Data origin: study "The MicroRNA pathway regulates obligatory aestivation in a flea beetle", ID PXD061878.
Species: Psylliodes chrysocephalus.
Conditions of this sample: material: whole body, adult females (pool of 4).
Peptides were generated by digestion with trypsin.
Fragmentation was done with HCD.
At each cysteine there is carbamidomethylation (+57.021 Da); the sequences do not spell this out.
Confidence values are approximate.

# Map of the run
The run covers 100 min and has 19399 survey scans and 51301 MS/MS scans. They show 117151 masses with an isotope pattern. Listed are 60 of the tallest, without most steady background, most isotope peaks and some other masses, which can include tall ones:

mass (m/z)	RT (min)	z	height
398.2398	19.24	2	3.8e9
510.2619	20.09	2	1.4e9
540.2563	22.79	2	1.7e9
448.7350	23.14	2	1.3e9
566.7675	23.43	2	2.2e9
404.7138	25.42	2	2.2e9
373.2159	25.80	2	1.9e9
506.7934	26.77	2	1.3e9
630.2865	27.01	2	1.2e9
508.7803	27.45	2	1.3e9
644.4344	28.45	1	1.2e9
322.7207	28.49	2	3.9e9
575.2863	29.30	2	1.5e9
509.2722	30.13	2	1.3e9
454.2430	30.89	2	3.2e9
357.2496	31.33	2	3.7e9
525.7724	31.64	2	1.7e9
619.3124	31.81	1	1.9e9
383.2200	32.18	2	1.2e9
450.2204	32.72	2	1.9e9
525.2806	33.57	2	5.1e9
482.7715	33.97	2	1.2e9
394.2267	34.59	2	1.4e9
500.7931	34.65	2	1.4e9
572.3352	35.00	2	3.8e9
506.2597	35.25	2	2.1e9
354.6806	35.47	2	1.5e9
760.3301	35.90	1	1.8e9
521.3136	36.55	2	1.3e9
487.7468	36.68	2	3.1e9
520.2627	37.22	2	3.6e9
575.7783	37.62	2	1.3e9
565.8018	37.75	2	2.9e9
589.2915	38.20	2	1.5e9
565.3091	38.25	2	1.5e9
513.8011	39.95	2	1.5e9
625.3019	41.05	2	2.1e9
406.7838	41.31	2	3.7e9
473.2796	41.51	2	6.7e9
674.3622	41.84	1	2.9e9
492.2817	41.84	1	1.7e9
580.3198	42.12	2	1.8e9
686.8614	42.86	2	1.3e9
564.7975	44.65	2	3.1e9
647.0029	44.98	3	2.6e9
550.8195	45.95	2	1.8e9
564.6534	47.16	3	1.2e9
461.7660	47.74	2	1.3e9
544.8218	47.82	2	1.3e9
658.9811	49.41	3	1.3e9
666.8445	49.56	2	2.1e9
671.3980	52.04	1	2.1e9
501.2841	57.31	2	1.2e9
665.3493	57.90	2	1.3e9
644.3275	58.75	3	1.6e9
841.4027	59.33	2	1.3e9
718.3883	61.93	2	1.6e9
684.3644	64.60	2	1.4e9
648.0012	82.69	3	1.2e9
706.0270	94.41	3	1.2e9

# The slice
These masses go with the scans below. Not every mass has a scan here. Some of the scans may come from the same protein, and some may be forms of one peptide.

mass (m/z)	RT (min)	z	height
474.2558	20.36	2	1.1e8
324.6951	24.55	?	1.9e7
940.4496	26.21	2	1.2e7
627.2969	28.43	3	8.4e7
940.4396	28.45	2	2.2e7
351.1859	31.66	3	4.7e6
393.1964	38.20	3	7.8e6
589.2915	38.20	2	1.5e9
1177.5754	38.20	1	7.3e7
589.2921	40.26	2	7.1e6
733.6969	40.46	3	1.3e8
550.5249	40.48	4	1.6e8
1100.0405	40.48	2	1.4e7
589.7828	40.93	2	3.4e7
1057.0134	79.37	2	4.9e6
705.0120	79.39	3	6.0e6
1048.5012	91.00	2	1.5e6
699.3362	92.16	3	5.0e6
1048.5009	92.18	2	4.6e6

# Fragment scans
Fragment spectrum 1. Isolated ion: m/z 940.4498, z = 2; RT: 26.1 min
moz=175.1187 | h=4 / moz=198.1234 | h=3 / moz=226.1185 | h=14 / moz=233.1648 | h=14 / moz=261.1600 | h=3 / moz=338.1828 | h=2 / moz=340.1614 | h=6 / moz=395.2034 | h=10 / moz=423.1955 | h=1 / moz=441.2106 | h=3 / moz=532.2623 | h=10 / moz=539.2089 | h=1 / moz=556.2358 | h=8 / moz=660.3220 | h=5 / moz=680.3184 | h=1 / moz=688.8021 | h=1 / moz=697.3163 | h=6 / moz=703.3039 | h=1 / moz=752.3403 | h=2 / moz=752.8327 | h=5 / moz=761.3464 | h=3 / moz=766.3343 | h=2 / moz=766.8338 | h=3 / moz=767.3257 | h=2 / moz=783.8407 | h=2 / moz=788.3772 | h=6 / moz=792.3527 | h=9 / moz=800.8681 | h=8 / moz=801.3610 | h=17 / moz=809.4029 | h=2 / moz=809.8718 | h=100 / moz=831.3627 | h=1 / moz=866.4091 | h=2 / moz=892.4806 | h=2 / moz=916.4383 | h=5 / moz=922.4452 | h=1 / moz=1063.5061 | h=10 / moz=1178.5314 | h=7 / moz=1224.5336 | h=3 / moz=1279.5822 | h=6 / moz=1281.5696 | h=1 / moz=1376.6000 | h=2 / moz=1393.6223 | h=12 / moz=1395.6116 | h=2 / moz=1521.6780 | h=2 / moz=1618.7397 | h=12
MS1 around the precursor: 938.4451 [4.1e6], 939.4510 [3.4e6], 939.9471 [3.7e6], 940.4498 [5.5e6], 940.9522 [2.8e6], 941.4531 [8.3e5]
Fragment ions: y1 (175.1187) | y2 (338.1828) | y3 (395.2034) | y4 (532.2623) | y5 (660.3220) | y6 (788.3772) | y7 (916.4383) | y8 (1063.5061) | y9 (1178.5314) | y10 (1279.5822) | b2 (261.1600) | y11-18 (1376.6000) | y11-18^2 (688.8021) | y12-18^2 (752.8327) | y13-18^2 (801.3610) | a2 (233.1648)
Plausible peptides: {"FIPQDTDFQQQHGYR": 0.90}
From: Uncharacterized protein (PSYICH_LOCUS2143, A0A9P0CI49)

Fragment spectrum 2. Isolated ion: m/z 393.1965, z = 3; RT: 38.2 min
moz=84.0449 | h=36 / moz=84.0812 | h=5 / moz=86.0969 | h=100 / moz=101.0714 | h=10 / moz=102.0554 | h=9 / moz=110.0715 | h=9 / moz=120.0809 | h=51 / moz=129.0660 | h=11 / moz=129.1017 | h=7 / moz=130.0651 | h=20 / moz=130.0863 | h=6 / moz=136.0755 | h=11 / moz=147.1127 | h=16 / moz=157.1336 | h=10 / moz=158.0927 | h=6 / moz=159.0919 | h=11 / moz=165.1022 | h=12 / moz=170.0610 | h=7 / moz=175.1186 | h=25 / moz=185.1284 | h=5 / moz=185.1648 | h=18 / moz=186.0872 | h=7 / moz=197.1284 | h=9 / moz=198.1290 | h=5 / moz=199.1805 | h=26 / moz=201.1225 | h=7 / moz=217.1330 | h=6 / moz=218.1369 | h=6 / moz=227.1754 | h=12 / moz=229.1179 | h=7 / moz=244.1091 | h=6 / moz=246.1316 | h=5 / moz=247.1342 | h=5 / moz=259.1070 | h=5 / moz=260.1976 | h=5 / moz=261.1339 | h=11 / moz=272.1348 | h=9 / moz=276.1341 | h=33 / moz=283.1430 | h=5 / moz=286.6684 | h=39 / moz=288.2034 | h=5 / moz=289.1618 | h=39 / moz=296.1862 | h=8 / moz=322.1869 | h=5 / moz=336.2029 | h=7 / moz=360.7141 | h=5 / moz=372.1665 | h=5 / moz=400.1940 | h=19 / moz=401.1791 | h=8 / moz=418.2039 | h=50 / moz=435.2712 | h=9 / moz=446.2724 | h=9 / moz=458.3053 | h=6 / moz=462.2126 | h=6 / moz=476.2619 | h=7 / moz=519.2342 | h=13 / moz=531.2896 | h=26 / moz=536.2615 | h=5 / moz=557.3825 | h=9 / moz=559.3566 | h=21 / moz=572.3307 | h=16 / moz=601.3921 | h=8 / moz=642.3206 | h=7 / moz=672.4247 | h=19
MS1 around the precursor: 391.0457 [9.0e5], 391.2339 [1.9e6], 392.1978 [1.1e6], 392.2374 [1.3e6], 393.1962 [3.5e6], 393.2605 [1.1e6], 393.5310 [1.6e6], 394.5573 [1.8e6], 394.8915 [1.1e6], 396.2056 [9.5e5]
Fragment ions: y1 (175.1186) | y2 (289.1618) | y3 (418.2039) | y4 (531.2896) | b2 (276.1341) | b3 (462.2126) | b4 (519.2342) | y1-17 (158.0927) | y2-17 (272.1348) | y3-18 (400.1940) | y3-17 (401.1791) | y5-17 (642.3206) | b2-17 (259.1070) | GQ internal (186.0872) | WG internal (244.1091) | QWG internal (372.1665) | imm E-18 (84.0449) | imm L/I (86.0969) | imm Q (101.0714) | imm E (102.0554) | imm F (120.0809) | imm W (159.0919)
Plausible peptides: {"FQWGQLENR": 0.99}
From: Uncharacterized protein (PSYICH_LOCUS2143, A0A9P0CI49)

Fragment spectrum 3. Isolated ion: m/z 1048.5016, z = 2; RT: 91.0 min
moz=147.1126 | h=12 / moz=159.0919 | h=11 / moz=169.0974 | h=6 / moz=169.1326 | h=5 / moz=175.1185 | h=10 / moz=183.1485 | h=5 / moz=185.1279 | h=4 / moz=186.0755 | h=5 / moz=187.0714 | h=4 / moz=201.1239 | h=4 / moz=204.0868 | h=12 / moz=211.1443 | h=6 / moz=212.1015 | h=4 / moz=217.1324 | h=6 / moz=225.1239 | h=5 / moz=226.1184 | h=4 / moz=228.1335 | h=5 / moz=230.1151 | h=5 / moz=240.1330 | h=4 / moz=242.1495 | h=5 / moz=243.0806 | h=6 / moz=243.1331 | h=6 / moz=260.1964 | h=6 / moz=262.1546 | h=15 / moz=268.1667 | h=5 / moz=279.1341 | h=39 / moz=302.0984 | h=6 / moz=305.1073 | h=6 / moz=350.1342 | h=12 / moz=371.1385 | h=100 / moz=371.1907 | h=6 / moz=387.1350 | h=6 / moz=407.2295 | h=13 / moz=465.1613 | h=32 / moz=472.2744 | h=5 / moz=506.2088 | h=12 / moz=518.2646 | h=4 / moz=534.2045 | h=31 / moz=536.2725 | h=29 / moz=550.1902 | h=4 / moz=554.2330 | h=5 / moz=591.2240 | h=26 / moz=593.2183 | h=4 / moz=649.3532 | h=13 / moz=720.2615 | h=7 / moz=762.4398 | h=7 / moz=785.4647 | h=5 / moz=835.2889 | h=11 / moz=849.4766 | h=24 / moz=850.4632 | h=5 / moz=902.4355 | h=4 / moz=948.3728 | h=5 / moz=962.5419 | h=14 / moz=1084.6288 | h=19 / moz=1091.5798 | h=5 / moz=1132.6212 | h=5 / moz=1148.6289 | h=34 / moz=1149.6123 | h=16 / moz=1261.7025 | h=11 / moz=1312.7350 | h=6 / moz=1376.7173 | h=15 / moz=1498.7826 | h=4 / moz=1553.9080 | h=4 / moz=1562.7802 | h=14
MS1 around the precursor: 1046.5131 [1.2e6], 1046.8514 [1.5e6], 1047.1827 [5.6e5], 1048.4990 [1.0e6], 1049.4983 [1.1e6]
Fragment ions: y1 (147.1126) | y2 (260.1964) | y3 (407.2295) | y4 (536.2725) | y5 (649.3532) | y6 (762.4398) | y7 (849.4766) | y8 (962.5419) | y10 (1148.6289) | y11 (1261.7025) | y12 (1376.7173) | y14 (1562.7802) | b2 (243.0806) | b3 (371.1385) | b4 (534.2045) | b5 (591.2240) | b6 (720.2615) | b7 (835.2889) | b8 (948.3728) | y4-64 (472.2744) | y4-18 (518.2646) | y12-64 (1312.7350) | GE internal (187.0714) | LS internal (201.1239) | EL-18 internal (225.1239) | EL internal (243.1331) | GED internal (302.0984) | YGE internal (350.1342) | YGED internal (465.1613)
Plausible peptides: {"[-17.0265]-QMQYGEDLGELSLIEM[+15.9949]LK": 0.99}
From: Uncharacterized protein (PSYICH_LOCUS2143, A0A9P0CI49)

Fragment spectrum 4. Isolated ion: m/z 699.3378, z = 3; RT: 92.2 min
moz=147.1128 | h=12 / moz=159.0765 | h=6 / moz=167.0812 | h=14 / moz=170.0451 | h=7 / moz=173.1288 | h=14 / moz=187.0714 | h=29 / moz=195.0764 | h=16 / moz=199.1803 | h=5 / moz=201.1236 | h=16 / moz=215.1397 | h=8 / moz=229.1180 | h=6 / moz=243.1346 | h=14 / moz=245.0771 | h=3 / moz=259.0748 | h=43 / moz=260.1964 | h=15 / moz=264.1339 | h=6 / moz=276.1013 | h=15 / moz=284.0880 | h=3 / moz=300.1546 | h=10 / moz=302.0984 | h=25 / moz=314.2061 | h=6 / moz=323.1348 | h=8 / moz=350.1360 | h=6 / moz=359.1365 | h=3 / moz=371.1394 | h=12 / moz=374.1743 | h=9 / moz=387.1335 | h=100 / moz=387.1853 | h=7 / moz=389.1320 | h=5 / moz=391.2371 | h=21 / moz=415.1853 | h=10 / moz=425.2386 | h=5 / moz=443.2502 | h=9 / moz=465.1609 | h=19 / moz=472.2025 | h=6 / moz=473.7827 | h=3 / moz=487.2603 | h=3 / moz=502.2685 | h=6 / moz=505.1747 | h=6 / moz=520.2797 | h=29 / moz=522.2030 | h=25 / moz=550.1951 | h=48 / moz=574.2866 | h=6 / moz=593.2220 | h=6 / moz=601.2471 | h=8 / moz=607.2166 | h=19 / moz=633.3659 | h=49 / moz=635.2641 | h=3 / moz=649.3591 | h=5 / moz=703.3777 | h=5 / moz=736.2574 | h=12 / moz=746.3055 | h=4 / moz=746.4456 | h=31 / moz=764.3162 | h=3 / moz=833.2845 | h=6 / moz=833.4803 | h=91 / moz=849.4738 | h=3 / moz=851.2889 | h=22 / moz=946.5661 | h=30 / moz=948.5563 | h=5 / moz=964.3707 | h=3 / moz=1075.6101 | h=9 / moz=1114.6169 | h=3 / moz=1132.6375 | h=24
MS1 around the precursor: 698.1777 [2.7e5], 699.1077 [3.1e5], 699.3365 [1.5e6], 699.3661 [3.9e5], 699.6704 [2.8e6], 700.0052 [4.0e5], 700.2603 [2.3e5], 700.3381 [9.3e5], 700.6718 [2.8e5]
Fragment ions: y1 (147.1128) | y2 (260.1964) | y3 (391.2371) | y4 (520.2797) | y5 (633.3659) | y6 (746.4456) | y7 (833.4803) | y8 (946.5661) | y8^2 (473.7827) | y9 (1075.6101) | y10 (1132.6375) | b2 (259.0748) | b3 (387.1335) | b4 (550.1951) | b5 (607.2166) | b6 (736.2574) | b7 (851.2889) | b8 (964.3707) | y4-18 (502.2685) | y10-18 (1114.6169) | b2-64 (195.0764) | b3-64 (323.1348) | b7-18 (833.2845) | a3 (359.1365) | a4 (522.2030) | GE-28 internal (159.0765) | LS-28 internal (173.1288) | GE internal (187.0714) | LS internal (201.1236) | EL-28 internal (215.1397) | DL internal (229.1180) | EL internal (243.1346) | ED internal (245.0771) | M[+15.9949]Q internal (276.1013) | GED-18 internal (284.0880) | LGE internal (300.1546) | GED internal (302.0984) | LSL internal (314.2061) | YGE internal (350.1360) | IEM internal (374.1743) | GELS internal (387.1853) | GEDL internal (415.1853) | ELSL internal (443.2502) | YGED internal (465.1609) | LIEM internal (487.2603)
Plausible peptides: {"[-17.0265]-QM[+15.9949]QYGEDLGELSLIEMLK": 0.99}
From: Uncharacterized protein (PSYICH_LOCUS2143, A0A9P0CI49)

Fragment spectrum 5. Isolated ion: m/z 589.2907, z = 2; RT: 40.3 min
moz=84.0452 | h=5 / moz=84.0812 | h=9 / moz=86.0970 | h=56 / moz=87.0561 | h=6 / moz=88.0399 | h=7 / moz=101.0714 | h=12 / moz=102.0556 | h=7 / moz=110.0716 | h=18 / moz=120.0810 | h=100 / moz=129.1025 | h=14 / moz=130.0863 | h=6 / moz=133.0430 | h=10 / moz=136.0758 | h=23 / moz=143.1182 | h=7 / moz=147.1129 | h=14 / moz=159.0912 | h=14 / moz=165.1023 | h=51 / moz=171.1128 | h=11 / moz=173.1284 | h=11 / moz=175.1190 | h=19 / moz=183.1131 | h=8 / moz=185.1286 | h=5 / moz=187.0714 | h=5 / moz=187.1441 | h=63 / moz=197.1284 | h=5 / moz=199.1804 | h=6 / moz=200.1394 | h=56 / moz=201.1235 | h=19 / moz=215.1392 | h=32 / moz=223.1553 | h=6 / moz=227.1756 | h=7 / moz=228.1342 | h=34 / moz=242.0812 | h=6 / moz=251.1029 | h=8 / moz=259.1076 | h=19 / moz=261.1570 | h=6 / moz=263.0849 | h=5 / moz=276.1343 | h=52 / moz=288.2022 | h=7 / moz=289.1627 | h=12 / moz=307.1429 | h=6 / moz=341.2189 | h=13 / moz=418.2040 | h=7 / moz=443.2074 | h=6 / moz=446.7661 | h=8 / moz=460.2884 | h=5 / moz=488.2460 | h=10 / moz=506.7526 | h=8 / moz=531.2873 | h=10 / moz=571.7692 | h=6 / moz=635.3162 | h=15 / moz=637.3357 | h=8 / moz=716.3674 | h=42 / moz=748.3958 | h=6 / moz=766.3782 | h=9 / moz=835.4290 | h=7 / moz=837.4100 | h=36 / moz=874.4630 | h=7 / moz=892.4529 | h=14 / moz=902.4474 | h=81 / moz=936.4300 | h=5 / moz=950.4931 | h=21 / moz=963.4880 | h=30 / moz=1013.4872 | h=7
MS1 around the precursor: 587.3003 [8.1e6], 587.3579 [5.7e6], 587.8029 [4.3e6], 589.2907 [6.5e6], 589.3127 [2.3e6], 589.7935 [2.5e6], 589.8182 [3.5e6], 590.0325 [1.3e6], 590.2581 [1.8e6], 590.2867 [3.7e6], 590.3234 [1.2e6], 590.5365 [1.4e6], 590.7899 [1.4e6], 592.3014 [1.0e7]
The same neutral mass as scan 2, at another charge, but 2 min later. The peaks in common include scan 2's b2, y1, y2, y3 and y4.
Fragment ions: y1 (175.1190) | y2 (289.1627) | y3 (418.2040) | y4 (531.2873) | y6 (716.3674) | y7 (902.4474) | b2 (276.1343) | y8-17 (1013.4872) | y8-18^2 (506.7526) | b2-17 (259.1076) | imm E-18 (84.0452) | imm L/I (86.0970) | imm N (87.0561) | imm Q (101.0714) | imm E (102.0556) | imm F (120.0810) | imm W (159.0912)
Plausible peptides: {"FQWGQLENR": 0.99}
From: Uncharacterized protein (PSYICH_LOCUS2143, A0A9P0CI49)

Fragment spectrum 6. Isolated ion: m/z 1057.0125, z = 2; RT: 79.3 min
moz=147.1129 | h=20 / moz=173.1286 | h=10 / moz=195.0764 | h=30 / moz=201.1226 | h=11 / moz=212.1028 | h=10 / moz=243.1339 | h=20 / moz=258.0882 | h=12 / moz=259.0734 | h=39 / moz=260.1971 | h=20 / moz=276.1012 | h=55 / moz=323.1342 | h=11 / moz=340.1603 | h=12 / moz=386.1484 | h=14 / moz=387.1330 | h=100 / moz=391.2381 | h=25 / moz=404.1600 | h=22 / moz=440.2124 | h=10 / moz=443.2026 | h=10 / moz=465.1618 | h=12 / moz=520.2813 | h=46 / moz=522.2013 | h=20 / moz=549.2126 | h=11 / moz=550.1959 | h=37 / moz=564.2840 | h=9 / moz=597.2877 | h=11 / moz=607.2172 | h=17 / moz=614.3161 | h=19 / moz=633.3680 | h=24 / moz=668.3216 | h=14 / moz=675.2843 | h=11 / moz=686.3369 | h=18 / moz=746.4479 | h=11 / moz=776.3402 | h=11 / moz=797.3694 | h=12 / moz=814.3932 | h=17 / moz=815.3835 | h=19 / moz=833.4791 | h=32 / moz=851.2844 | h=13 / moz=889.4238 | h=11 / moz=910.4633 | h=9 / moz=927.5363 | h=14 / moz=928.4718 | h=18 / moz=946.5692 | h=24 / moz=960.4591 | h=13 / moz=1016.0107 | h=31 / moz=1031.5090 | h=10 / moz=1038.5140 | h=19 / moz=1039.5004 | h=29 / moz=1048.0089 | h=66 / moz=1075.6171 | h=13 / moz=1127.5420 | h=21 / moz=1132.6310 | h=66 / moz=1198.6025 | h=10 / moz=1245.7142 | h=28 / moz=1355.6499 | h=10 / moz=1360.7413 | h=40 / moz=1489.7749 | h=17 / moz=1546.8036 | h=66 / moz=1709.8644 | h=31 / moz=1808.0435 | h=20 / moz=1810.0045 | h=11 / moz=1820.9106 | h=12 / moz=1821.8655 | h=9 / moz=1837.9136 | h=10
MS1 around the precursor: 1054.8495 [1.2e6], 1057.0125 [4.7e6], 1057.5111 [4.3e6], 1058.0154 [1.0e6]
Compared with scan 4, this peptide measures about 17.02 Da heavier. Shared peaks include that scan's y3, y4, y5, y6, y7, y8, y9 and y10. Moved by the same mass: that scan's b2 to 276.1012, b3 to 404.1600.
Fragment ions: y1 (147.1129) | y2 (260.1971) | y3 (391.2381) | y4 (520.2813) | y5 (633.3680) | y6 (746.4479) | y7 (833.4791) | y8 (946.5692) | y9 (1075.6171) | y10 (1132.6310) | y11 (1245.7142) | y12 (1360.7413) | y13 (1489.7749) | y14 (1546.8036) | y15 (1709.8644) | y16 (1837.9136) | b2 (276.1012) | b3 (404.1600) | y16-17 (1820.9106) | y16-18^2 (910.4633) | b2-64 (212.1028) | b2-18 (258.0882) | b2-17 (259.0734) | b3-64 (340.1603) | b3-18 (386.1484) | b3-17 (387.1330) | b4-18 (549.2126) | b4-17 (550.1959) | b5-17 (607.2172) | b7-17 (851.2844) | parent-18^2 (1048.0089) | LS-28 internal (173.1286) | LS internal (201.1226) | EL internal (243.1339) | YGED internal (465.1618)
Plausible peptides: {"QM[+15.9949]QYGEDLGELSLIEMLK": 0.99}
From: Uncharacterized protein (PSYICH_LOCUS2143, A0A9P0CI49)

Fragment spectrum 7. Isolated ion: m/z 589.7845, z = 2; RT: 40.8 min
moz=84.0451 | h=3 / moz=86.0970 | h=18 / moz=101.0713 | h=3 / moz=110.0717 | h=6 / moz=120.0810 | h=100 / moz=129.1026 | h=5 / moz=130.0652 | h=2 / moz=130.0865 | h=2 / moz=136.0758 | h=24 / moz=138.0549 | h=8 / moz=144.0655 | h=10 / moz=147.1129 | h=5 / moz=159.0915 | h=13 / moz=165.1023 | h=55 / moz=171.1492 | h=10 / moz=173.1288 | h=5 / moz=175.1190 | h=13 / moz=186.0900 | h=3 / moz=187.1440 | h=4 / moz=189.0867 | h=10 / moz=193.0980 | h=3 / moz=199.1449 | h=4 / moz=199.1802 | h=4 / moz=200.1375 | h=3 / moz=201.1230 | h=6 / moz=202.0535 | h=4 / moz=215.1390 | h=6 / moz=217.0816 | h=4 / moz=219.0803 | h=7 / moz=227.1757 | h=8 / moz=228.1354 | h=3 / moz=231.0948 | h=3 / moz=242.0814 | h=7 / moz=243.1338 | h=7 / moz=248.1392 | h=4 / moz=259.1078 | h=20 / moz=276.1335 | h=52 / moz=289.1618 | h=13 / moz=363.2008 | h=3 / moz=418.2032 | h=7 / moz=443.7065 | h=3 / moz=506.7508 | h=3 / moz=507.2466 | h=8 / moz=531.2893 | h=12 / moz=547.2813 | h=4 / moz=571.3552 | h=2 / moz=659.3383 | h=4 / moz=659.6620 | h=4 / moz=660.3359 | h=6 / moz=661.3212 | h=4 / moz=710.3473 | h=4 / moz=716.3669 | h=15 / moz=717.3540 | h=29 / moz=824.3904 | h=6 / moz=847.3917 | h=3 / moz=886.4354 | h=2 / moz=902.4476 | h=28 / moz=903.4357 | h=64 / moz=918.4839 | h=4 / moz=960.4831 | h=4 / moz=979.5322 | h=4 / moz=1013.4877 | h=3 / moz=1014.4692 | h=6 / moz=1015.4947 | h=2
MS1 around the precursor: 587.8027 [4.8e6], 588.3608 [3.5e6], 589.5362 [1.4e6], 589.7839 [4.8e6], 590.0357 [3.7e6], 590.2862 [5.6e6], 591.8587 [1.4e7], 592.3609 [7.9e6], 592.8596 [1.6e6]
Relative to scan 2, this peptide measures about 0.99 Da heavier. Shared peaks include that scan's b2, y1, y2, y3 and y4.
Fragment ions: y1 (175.1190) | y2 (289.1618) | y3 (418.2032) | y4 (531.2893) | y5 (660.3359) | y6 (717.3540) | y7 (903.4357) | b2 (276.1335) | y7-17^2 (443.7065) | y8-18 (1013.4877) | y8-17 (1014.4692) | y8-18^2 (507.2466) | b2-17 (259.1078) | a2 (248.1392) | Q[+0.9840]L-28 internal (215.1390) | Q[+0.9840]L internal (243.1338) | imm E-18 (84.0451) | imm L/I (86.0970) | imm Q (101.0713) | imm F (120.0810) | imm W (159.0915)
Plausible peptides: {"FQWGQ[+0.9840]LENR": 0.98}
From: Uncharacterized protein (PSYICH_LOCUS2143, A0A9P0CI49)

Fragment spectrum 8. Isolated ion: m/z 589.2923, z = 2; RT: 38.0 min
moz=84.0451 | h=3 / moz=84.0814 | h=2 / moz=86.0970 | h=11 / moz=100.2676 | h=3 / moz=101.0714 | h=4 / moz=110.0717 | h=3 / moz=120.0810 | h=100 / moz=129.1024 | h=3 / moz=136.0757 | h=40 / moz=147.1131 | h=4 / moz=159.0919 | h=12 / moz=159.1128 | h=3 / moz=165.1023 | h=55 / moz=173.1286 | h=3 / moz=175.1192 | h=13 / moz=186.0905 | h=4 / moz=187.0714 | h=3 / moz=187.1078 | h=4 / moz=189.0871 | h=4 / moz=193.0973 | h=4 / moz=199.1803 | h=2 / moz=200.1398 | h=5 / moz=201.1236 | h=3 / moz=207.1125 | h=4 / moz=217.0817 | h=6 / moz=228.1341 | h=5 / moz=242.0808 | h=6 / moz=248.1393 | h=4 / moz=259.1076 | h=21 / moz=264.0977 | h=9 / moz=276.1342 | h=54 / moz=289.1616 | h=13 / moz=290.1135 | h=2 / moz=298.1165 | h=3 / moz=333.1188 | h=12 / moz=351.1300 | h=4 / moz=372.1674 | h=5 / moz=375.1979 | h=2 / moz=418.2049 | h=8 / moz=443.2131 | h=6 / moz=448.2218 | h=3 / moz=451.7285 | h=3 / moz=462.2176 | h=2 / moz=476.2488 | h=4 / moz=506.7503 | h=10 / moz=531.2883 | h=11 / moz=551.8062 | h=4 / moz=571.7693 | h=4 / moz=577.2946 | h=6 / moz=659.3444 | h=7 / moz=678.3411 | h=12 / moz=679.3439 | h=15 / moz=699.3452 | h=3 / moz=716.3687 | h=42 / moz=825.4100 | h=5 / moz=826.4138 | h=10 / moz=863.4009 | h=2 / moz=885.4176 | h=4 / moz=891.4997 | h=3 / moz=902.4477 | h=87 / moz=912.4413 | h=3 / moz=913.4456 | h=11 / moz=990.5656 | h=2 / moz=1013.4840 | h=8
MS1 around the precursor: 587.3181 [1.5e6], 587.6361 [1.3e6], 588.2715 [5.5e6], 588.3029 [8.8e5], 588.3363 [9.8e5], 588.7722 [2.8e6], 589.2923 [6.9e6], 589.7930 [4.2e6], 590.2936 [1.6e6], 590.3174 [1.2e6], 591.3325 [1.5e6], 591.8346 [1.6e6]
Same neutral mass as scan 2, in a different charge state and at about the same time. Recurring here: scan 2's b2, b3, y1, y2, y3 and y4.
Fragment ions: y1 (175.1192) | y2 (289.1616) | y3 (418.2049) | y4 (531.2883) | y5 (659.3444) | y6 (716.3687) | y7 (902.4477) | y7^2 (451.7285) | b2 (276.1342) | b3 (462.2176) | y6-17 (699.3452) | y7-17 (885.4176) | y7-17^2 (443.2131) | y8-17 (1013.4840) | y8-18^2 (506.7503) | b2-17 (259.1076) | a2 (248.1393) | QWG internal (372.1674) | imm E-18 (84.0451) | imm L/I (86.0970) | imm Q (101.0714) | imm F (120.0810) | imm W (159.0919)
Plausible peptides: {"FQWGQLENR": 0.99}
From: Uncharacterized protein (PSYICH_LOCUS2143, A0A9P0CI49)

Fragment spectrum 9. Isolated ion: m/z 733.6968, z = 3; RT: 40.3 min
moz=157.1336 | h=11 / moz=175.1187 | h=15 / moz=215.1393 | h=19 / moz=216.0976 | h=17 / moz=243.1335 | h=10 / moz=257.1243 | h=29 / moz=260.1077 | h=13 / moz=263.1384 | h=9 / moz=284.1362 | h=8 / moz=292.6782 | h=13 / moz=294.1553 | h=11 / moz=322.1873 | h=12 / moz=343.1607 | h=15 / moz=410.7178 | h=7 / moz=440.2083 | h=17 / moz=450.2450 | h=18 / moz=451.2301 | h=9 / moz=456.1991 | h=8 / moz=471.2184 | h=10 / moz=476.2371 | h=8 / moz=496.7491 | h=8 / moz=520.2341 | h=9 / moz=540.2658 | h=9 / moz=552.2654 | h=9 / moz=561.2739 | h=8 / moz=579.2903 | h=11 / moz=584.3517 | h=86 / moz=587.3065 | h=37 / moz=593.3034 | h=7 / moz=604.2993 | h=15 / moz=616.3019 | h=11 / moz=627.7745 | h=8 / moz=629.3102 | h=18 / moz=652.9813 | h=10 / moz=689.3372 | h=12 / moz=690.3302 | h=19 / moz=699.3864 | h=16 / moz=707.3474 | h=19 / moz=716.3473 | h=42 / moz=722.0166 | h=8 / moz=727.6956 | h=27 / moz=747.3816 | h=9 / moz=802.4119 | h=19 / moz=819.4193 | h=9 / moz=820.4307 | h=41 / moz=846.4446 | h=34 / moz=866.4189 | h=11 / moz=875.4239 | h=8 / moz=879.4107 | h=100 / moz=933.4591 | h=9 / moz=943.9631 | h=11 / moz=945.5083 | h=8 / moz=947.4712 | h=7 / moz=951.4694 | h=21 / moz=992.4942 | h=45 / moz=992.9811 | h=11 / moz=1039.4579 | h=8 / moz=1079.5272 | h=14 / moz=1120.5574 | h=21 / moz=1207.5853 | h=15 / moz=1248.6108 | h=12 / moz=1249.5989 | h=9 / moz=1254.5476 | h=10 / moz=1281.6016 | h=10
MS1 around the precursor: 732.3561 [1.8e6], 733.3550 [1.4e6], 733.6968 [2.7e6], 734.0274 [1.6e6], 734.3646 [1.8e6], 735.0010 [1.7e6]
Fragment ions: y1 (175.1187) | y2 (322.1873) | y3 (450.2450) | y4 (587.3065) | y4^2 (294.1553) | y5 (716.3473) | y6 (879.4107) | y6^2 (440.2083) | y7 (992.4942) | y7^2 (496.7491) | y8 (1120.5574) | y9 (1248.6108) | y10^2 (690.3302) | y14^3 (629.3102) | b2 (243.1335) | b4 (451.2301) | b5 (579.2903) | b6 (707.3474) | b7 (820.4307) | b7^2 (410.7178) | b8 (951.4694) | b8^2 (476.2371) | b9 (1079.5272) | b9^2 (540.2658) | b10 (1207.5853) | b10^2 (604.2993) | b14^2 (875.4239) | y8-17^2 (552.2654) | y9-17^2 (616.3019) | b5-18 (561.2739) | b6-18 (689.3372) | b7-18 (802.4119) | b8-18 (933.4591) | b14-18^2 (866.4189) | a2 (215.1393) | parent-18^3 (727.6956) | QQ internal (257.1243) | MQ internal (260.1077)
Plausible peptides: {"ELAHQQIMQQIYEHQFR": 0.99}
From: Uncharacterized protein (PSYICH_LOCUS2143, A0A9P0CI49)

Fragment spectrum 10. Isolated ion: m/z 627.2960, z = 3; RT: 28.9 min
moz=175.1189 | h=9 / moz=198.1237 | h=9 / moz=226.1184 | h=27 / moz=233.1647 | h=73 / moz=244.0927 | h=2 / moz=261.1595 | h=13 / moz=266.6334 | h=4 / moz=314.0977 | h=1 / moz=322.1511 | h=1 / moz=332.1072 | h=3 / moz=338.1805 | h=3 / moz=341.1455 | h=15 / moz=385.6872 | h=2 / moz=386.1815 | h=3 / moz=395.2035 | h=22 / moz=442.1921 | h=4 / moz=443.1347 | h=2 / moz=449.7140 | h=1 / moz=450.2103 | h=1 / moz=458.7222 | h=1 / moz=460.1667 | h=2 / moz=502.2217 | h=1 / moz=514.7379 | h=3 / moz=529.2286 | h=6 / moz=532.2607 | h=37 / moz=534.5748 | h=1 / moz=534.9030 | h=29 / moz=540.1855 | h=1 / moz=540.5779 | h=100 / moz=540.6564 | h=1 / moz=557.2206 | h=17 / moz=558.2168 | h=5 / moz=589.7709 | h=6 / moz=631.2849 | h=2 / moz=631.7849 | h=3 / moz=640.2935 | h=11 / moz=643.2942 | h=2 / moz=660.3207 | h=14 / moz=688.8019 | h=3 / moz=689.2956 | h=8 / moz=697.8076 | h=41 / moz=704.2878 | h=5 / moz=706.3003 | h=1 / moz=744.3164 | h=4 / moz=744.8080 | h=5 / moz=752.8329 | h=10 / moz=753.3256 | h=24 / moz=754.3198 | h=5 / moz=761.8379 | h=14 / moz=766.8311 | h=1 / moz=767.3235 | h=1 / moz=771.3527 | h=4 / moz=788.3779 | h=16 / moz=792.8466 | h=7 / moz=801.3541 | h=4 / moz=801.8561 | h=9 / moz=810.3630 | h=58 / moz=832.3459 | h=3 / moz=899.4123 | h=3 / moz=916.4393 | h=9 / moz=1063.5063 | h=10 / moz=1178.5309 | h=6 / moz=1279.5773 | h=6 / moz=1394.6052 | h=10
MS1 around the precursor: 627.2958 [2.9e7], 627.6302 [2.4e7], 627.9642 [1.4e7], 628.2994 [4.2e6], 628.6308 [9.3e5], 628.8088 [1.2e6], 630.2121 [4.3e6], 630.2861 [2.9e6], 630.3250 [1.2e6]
The same neutral mass as scan 1, in a different charge state, but 3 min later. Shared peaks include that scan's y3, y4, y5, y6, y7, y8, y9 and y10.
Fragment ions: y1 (175.1189) | y2 (338.1805) | y3 (395.2035) | y4 (532.2607) | y4^2 (266.6334) | y5 (660.3207) | y6 (788.3779) | y7 (916.4393) | y7^2 (458.7222) | y8 (1063.5063) | y9 (1178.5309) | y9^2 (589.7709) | y10 (1279.5773) | y10^2 (640.2935) | y11 (1394.6052) | y11^2 (697.8076) | y12^2 (761.8379) | y13^2 (810.3630) | y13^3 (540.5779) | b2 (261.1595) | y5-17 (643.2942) | y5-17^2 (322.1511) | y6-17 (771.3527) | y6-17^2 (386.1815) | y7-17 (899.4123) | y7-17^2 (450.2103) | y10-18^2 (631.2849) | y10-17^2 (631.7849) | y11-18^2 (688.8019) | y11-17^2 (689.2956) | y12-18^2 (752.8329) | y12-17^2 (753.3256) | y13-18^2 (801.3541) | y13-17^2 (801.8561) | a2 (233.1647) | PQ-28 internal (198.1237) | PQ internal (226.1184) | QD internal (244.0927) | DTD-18 internal (314.0977) | DTD internal (332.1072) | PQD internal (341.1455) | PQDT internal (442.1921) | QDTD internal (460.1667) | PQDTD internal (557.2206) | PQDTDF internal (704.2878)
Plausible peptides: {"FIPQDTDFQQQHGYR": 0.99}
From: Uncharacterized protein (PSYICH_LOCUS2143, A0A9P0CI49)

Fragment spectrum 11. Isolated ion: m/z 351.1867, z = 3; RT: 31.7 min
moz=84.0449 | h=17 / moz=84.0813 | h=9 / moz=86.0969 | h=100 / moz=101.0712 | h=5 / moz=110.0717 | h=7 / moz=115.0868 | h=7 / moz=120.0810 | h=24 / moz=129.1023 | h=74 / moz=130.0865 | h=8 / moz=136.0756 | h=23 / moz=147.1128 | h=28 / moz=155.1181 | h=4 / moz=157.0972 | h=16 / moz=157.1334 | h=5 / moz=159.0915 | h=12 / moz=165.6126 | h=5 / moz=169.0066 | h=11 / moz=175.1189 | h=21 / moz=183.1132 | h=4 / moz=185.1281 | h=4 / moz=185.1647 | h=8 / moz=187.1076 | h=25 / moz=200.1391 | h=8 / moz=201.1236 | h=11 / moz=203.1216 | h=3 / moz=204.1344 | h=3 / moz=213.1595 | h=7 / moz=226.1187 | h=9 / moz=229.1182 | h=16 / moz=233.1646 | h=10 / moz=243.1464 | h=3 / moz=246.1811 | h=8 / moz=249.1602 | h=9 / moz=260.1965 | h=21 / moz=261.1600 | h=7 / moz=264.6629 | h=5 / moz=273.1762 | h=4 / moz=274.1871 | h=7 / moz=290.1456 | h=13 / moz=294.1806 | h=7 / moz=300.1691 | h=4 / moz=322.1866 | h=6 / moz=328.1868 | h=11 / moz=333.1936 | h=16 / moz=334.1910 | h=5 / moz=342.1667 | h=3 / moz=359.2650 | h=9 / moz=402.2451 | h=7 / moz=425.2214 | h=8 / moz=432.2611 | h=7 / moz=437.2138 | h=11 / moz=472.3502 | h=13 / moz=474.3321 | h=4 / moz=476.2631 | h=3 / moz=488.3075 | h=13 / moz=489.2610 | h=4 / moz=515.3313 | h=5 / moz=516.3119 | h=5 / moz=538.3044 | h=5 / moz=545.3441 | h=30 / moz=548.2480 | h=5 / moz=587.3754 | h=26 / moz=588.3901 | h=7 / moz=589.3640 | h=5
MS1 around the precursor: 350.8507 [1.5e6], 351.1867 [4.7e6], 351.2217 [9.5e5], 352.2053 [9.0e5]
Fragment ions: y1 (175.1189) | y2 (290.1456) | y3 (437.2138) | b2 (261.1600) | y4-17 (548.2480) | b2-18 (243.1464) | a2 (233.1646) | imm Q-17 (84.0449) | imm L/I (86.0969) | imm Q (101.0712) | imm F (120.0810)
Plausible peptides: {"FLPQQFDR picked at isotope +1": 0.40, "none of these": 0.60}
From: Uncharacterized protein (PSYICH_LOCUS2143, A0A9P0CI49), if the peptide is right

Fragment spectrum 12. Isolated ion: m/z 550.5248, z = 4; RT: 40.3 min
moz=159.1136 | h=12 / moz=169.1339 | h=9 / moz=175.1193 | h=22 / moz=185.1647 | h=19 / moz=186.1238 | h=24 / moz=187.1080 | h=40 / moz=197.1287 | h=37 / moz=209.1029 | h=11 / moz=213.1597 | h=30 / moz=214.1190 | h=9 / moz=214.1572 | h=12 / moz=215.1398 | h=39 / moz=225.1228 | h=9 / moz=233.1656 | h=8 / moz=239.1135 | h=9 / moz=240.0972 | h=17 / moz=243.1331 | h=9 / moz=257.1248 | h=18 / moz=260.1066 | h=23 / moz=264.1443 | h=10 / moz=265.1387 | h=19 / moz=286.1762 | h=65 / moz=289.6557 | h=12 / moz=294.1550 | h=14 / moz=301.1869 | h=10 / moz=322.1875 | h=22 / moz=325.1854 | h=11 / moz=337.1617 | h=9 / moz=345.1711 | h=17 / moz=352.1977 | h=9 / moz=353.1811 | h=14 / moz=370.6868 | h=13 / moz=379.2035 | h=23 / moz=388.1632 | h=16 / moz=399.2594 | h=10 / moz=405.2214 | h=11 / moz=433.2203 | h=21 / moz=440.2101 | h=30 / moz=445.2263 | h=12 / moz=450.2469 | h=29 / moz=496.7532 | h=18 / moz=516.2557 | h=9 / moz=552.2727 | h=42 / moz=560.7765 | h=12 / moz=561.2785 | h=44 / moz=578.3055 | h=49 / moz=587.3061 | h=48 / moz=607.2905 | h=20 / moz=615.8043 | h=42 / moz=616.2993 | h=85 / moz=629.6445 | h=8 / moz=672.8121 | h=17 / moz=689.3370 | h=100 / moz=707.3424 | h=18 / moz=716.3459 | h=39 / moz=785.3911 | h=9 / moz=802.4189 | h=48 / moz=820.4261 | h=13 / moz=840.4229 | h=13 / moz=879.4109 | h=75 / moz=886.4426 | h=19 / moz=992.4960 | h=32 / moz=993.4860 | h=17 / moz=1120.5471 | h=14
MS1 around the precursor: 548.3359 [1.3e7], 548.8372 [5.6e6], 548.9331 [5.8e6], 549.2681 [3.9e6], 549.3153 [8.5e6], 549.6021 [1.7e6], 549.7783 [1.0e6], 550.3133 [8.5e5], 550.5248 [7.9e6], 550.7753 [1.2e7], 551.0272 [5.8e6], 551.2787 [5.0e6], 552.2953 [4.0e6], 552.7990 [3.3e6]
The same neutral mass as scan 9, in a different charge state and at about the same time. Recurring here: scan 9's y4, y4^2, y5, y6, y6^2, y7, y7^2 and y8.
Fragment ions: y1 (175.1193) | y2 (322.1875) | y3 (450.2469) | y4 (587.3061) | y4^2 (294.1550) | y5 (716.3459) | y6 (879.4109) | y6^2 (440.2101) | y7 (992.4960) | y7^2 (496.7532) | y8 (1120.5471) | y8^2 (560.7765) | b2 (243.1331) | b6 (707.3424) | b7 (820.4261) | y8-17^2 (552.2727) | y9-18^2 (615.8043) | y9-17^2 (616.2993) | b2-18 (225.1228) | b4-18 (433.2203) | b5-18 (561.2785) | b6-18 (689.3370) | b6-18^2 (345.1711) | b7-18 (802.4189) | a2 (215.1398) | a3 (286.1762) | AH internal (209.1029) | QQ internal (257.1248) | MQ internal (260.1066) | AHQ internal (337.1617) | MQQ internal (388.1632)
Plausible peptides: {"ELAHQQIMQQIYEHQFR": 0.99}
From: Uncharacterized protein (PSYICH_LOCUS2143, A0A9P0CI49)

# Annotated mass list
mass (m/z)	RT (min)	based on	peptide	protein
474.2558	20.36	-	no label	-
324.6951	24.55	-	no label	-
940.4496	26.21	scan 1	FIPQDTDFQQQHGYR	Uncharacterized protein (A0A9P0CI49)
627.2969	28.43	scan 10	FIPQDTDFQQQHGYR	Uncharacterized protein (A0A9P0CI49)
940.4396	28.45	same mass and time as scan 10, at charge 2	FIPQDTDFQQQHGYR	Uncharacterized protein (A0A9P0CI49)
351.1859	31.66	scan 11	FLPQQFDR picked at isotope +1 (only a guess)	Uncharacterized protein (A0A9P0CI49), if the peptide is right
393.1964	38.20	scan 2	FQWGQLENR	Uncharacterized protein (A0A9P0CI49)
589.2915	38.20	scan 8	FQWGQLENR	Uncharacterized protein (A0A9P0CI49)
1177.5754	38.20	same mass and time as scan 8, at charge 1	FQWGQLENR	Uncharacterized protein (A0A9P0CI49)
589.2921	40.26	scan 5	FQWGQLENR	Uncharacterized protein (A0A9P0CI49)
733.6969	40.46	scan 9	ELAHQQIMQQIYEHQFR	Uncharacterized protein (A0A9P0CI49)
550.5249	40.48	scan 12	ELAHQQIMQQIYEHQFR	Uncharacterized protein (A0A9P0CI49)
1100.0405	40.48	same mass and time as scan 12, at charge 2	ELAHQQIMQQIYEHQFR	Uncharacterized protein (A0A9P0CI49)
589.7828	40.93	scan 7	FQWGQ[+0.9840]LENR	Uncharacterized protein (A0A9P0CI49)
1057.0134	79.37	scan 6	QM[+15.9949]QYGEDLGELSLIEMLK	Uncharacterized protein (A0A9P0CI49)
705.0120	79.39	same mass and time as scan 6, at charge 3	QM[+15.9949]QYGEDLGELSLIEMLK	Uncharacterized protein (A0A9P0CI49)
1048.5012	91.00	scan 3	[-17.0265]-QMQYGEDLGELSLIEM[+15.9949]LK	Uncharacterized protein (A0A9P0CI49)
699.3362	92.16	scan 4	[-17.0265]-QM[+15.9949]QYGEDLGELSLIEMLK	Uncharacterized protein (A0A9P0CI49)
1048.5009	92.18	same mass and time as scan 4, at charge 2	[-17.0265]-QM[+15.9949]QYGEDLGELSLIEMLK	Uncharacterized protein (A0A9P0CI49)

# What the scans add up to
- Scans 1, 2, 3, 4, 5, 6, 7, 8, 9, 10 and 12: 4 peptides of Uncharacterized protein (PSYICH_LOCUS2143, A0A9P0CI49). These scans cover residues 239-256, 263-279, 312-320 and 352-366 of its 372 residues. Scan 11 may belong here too.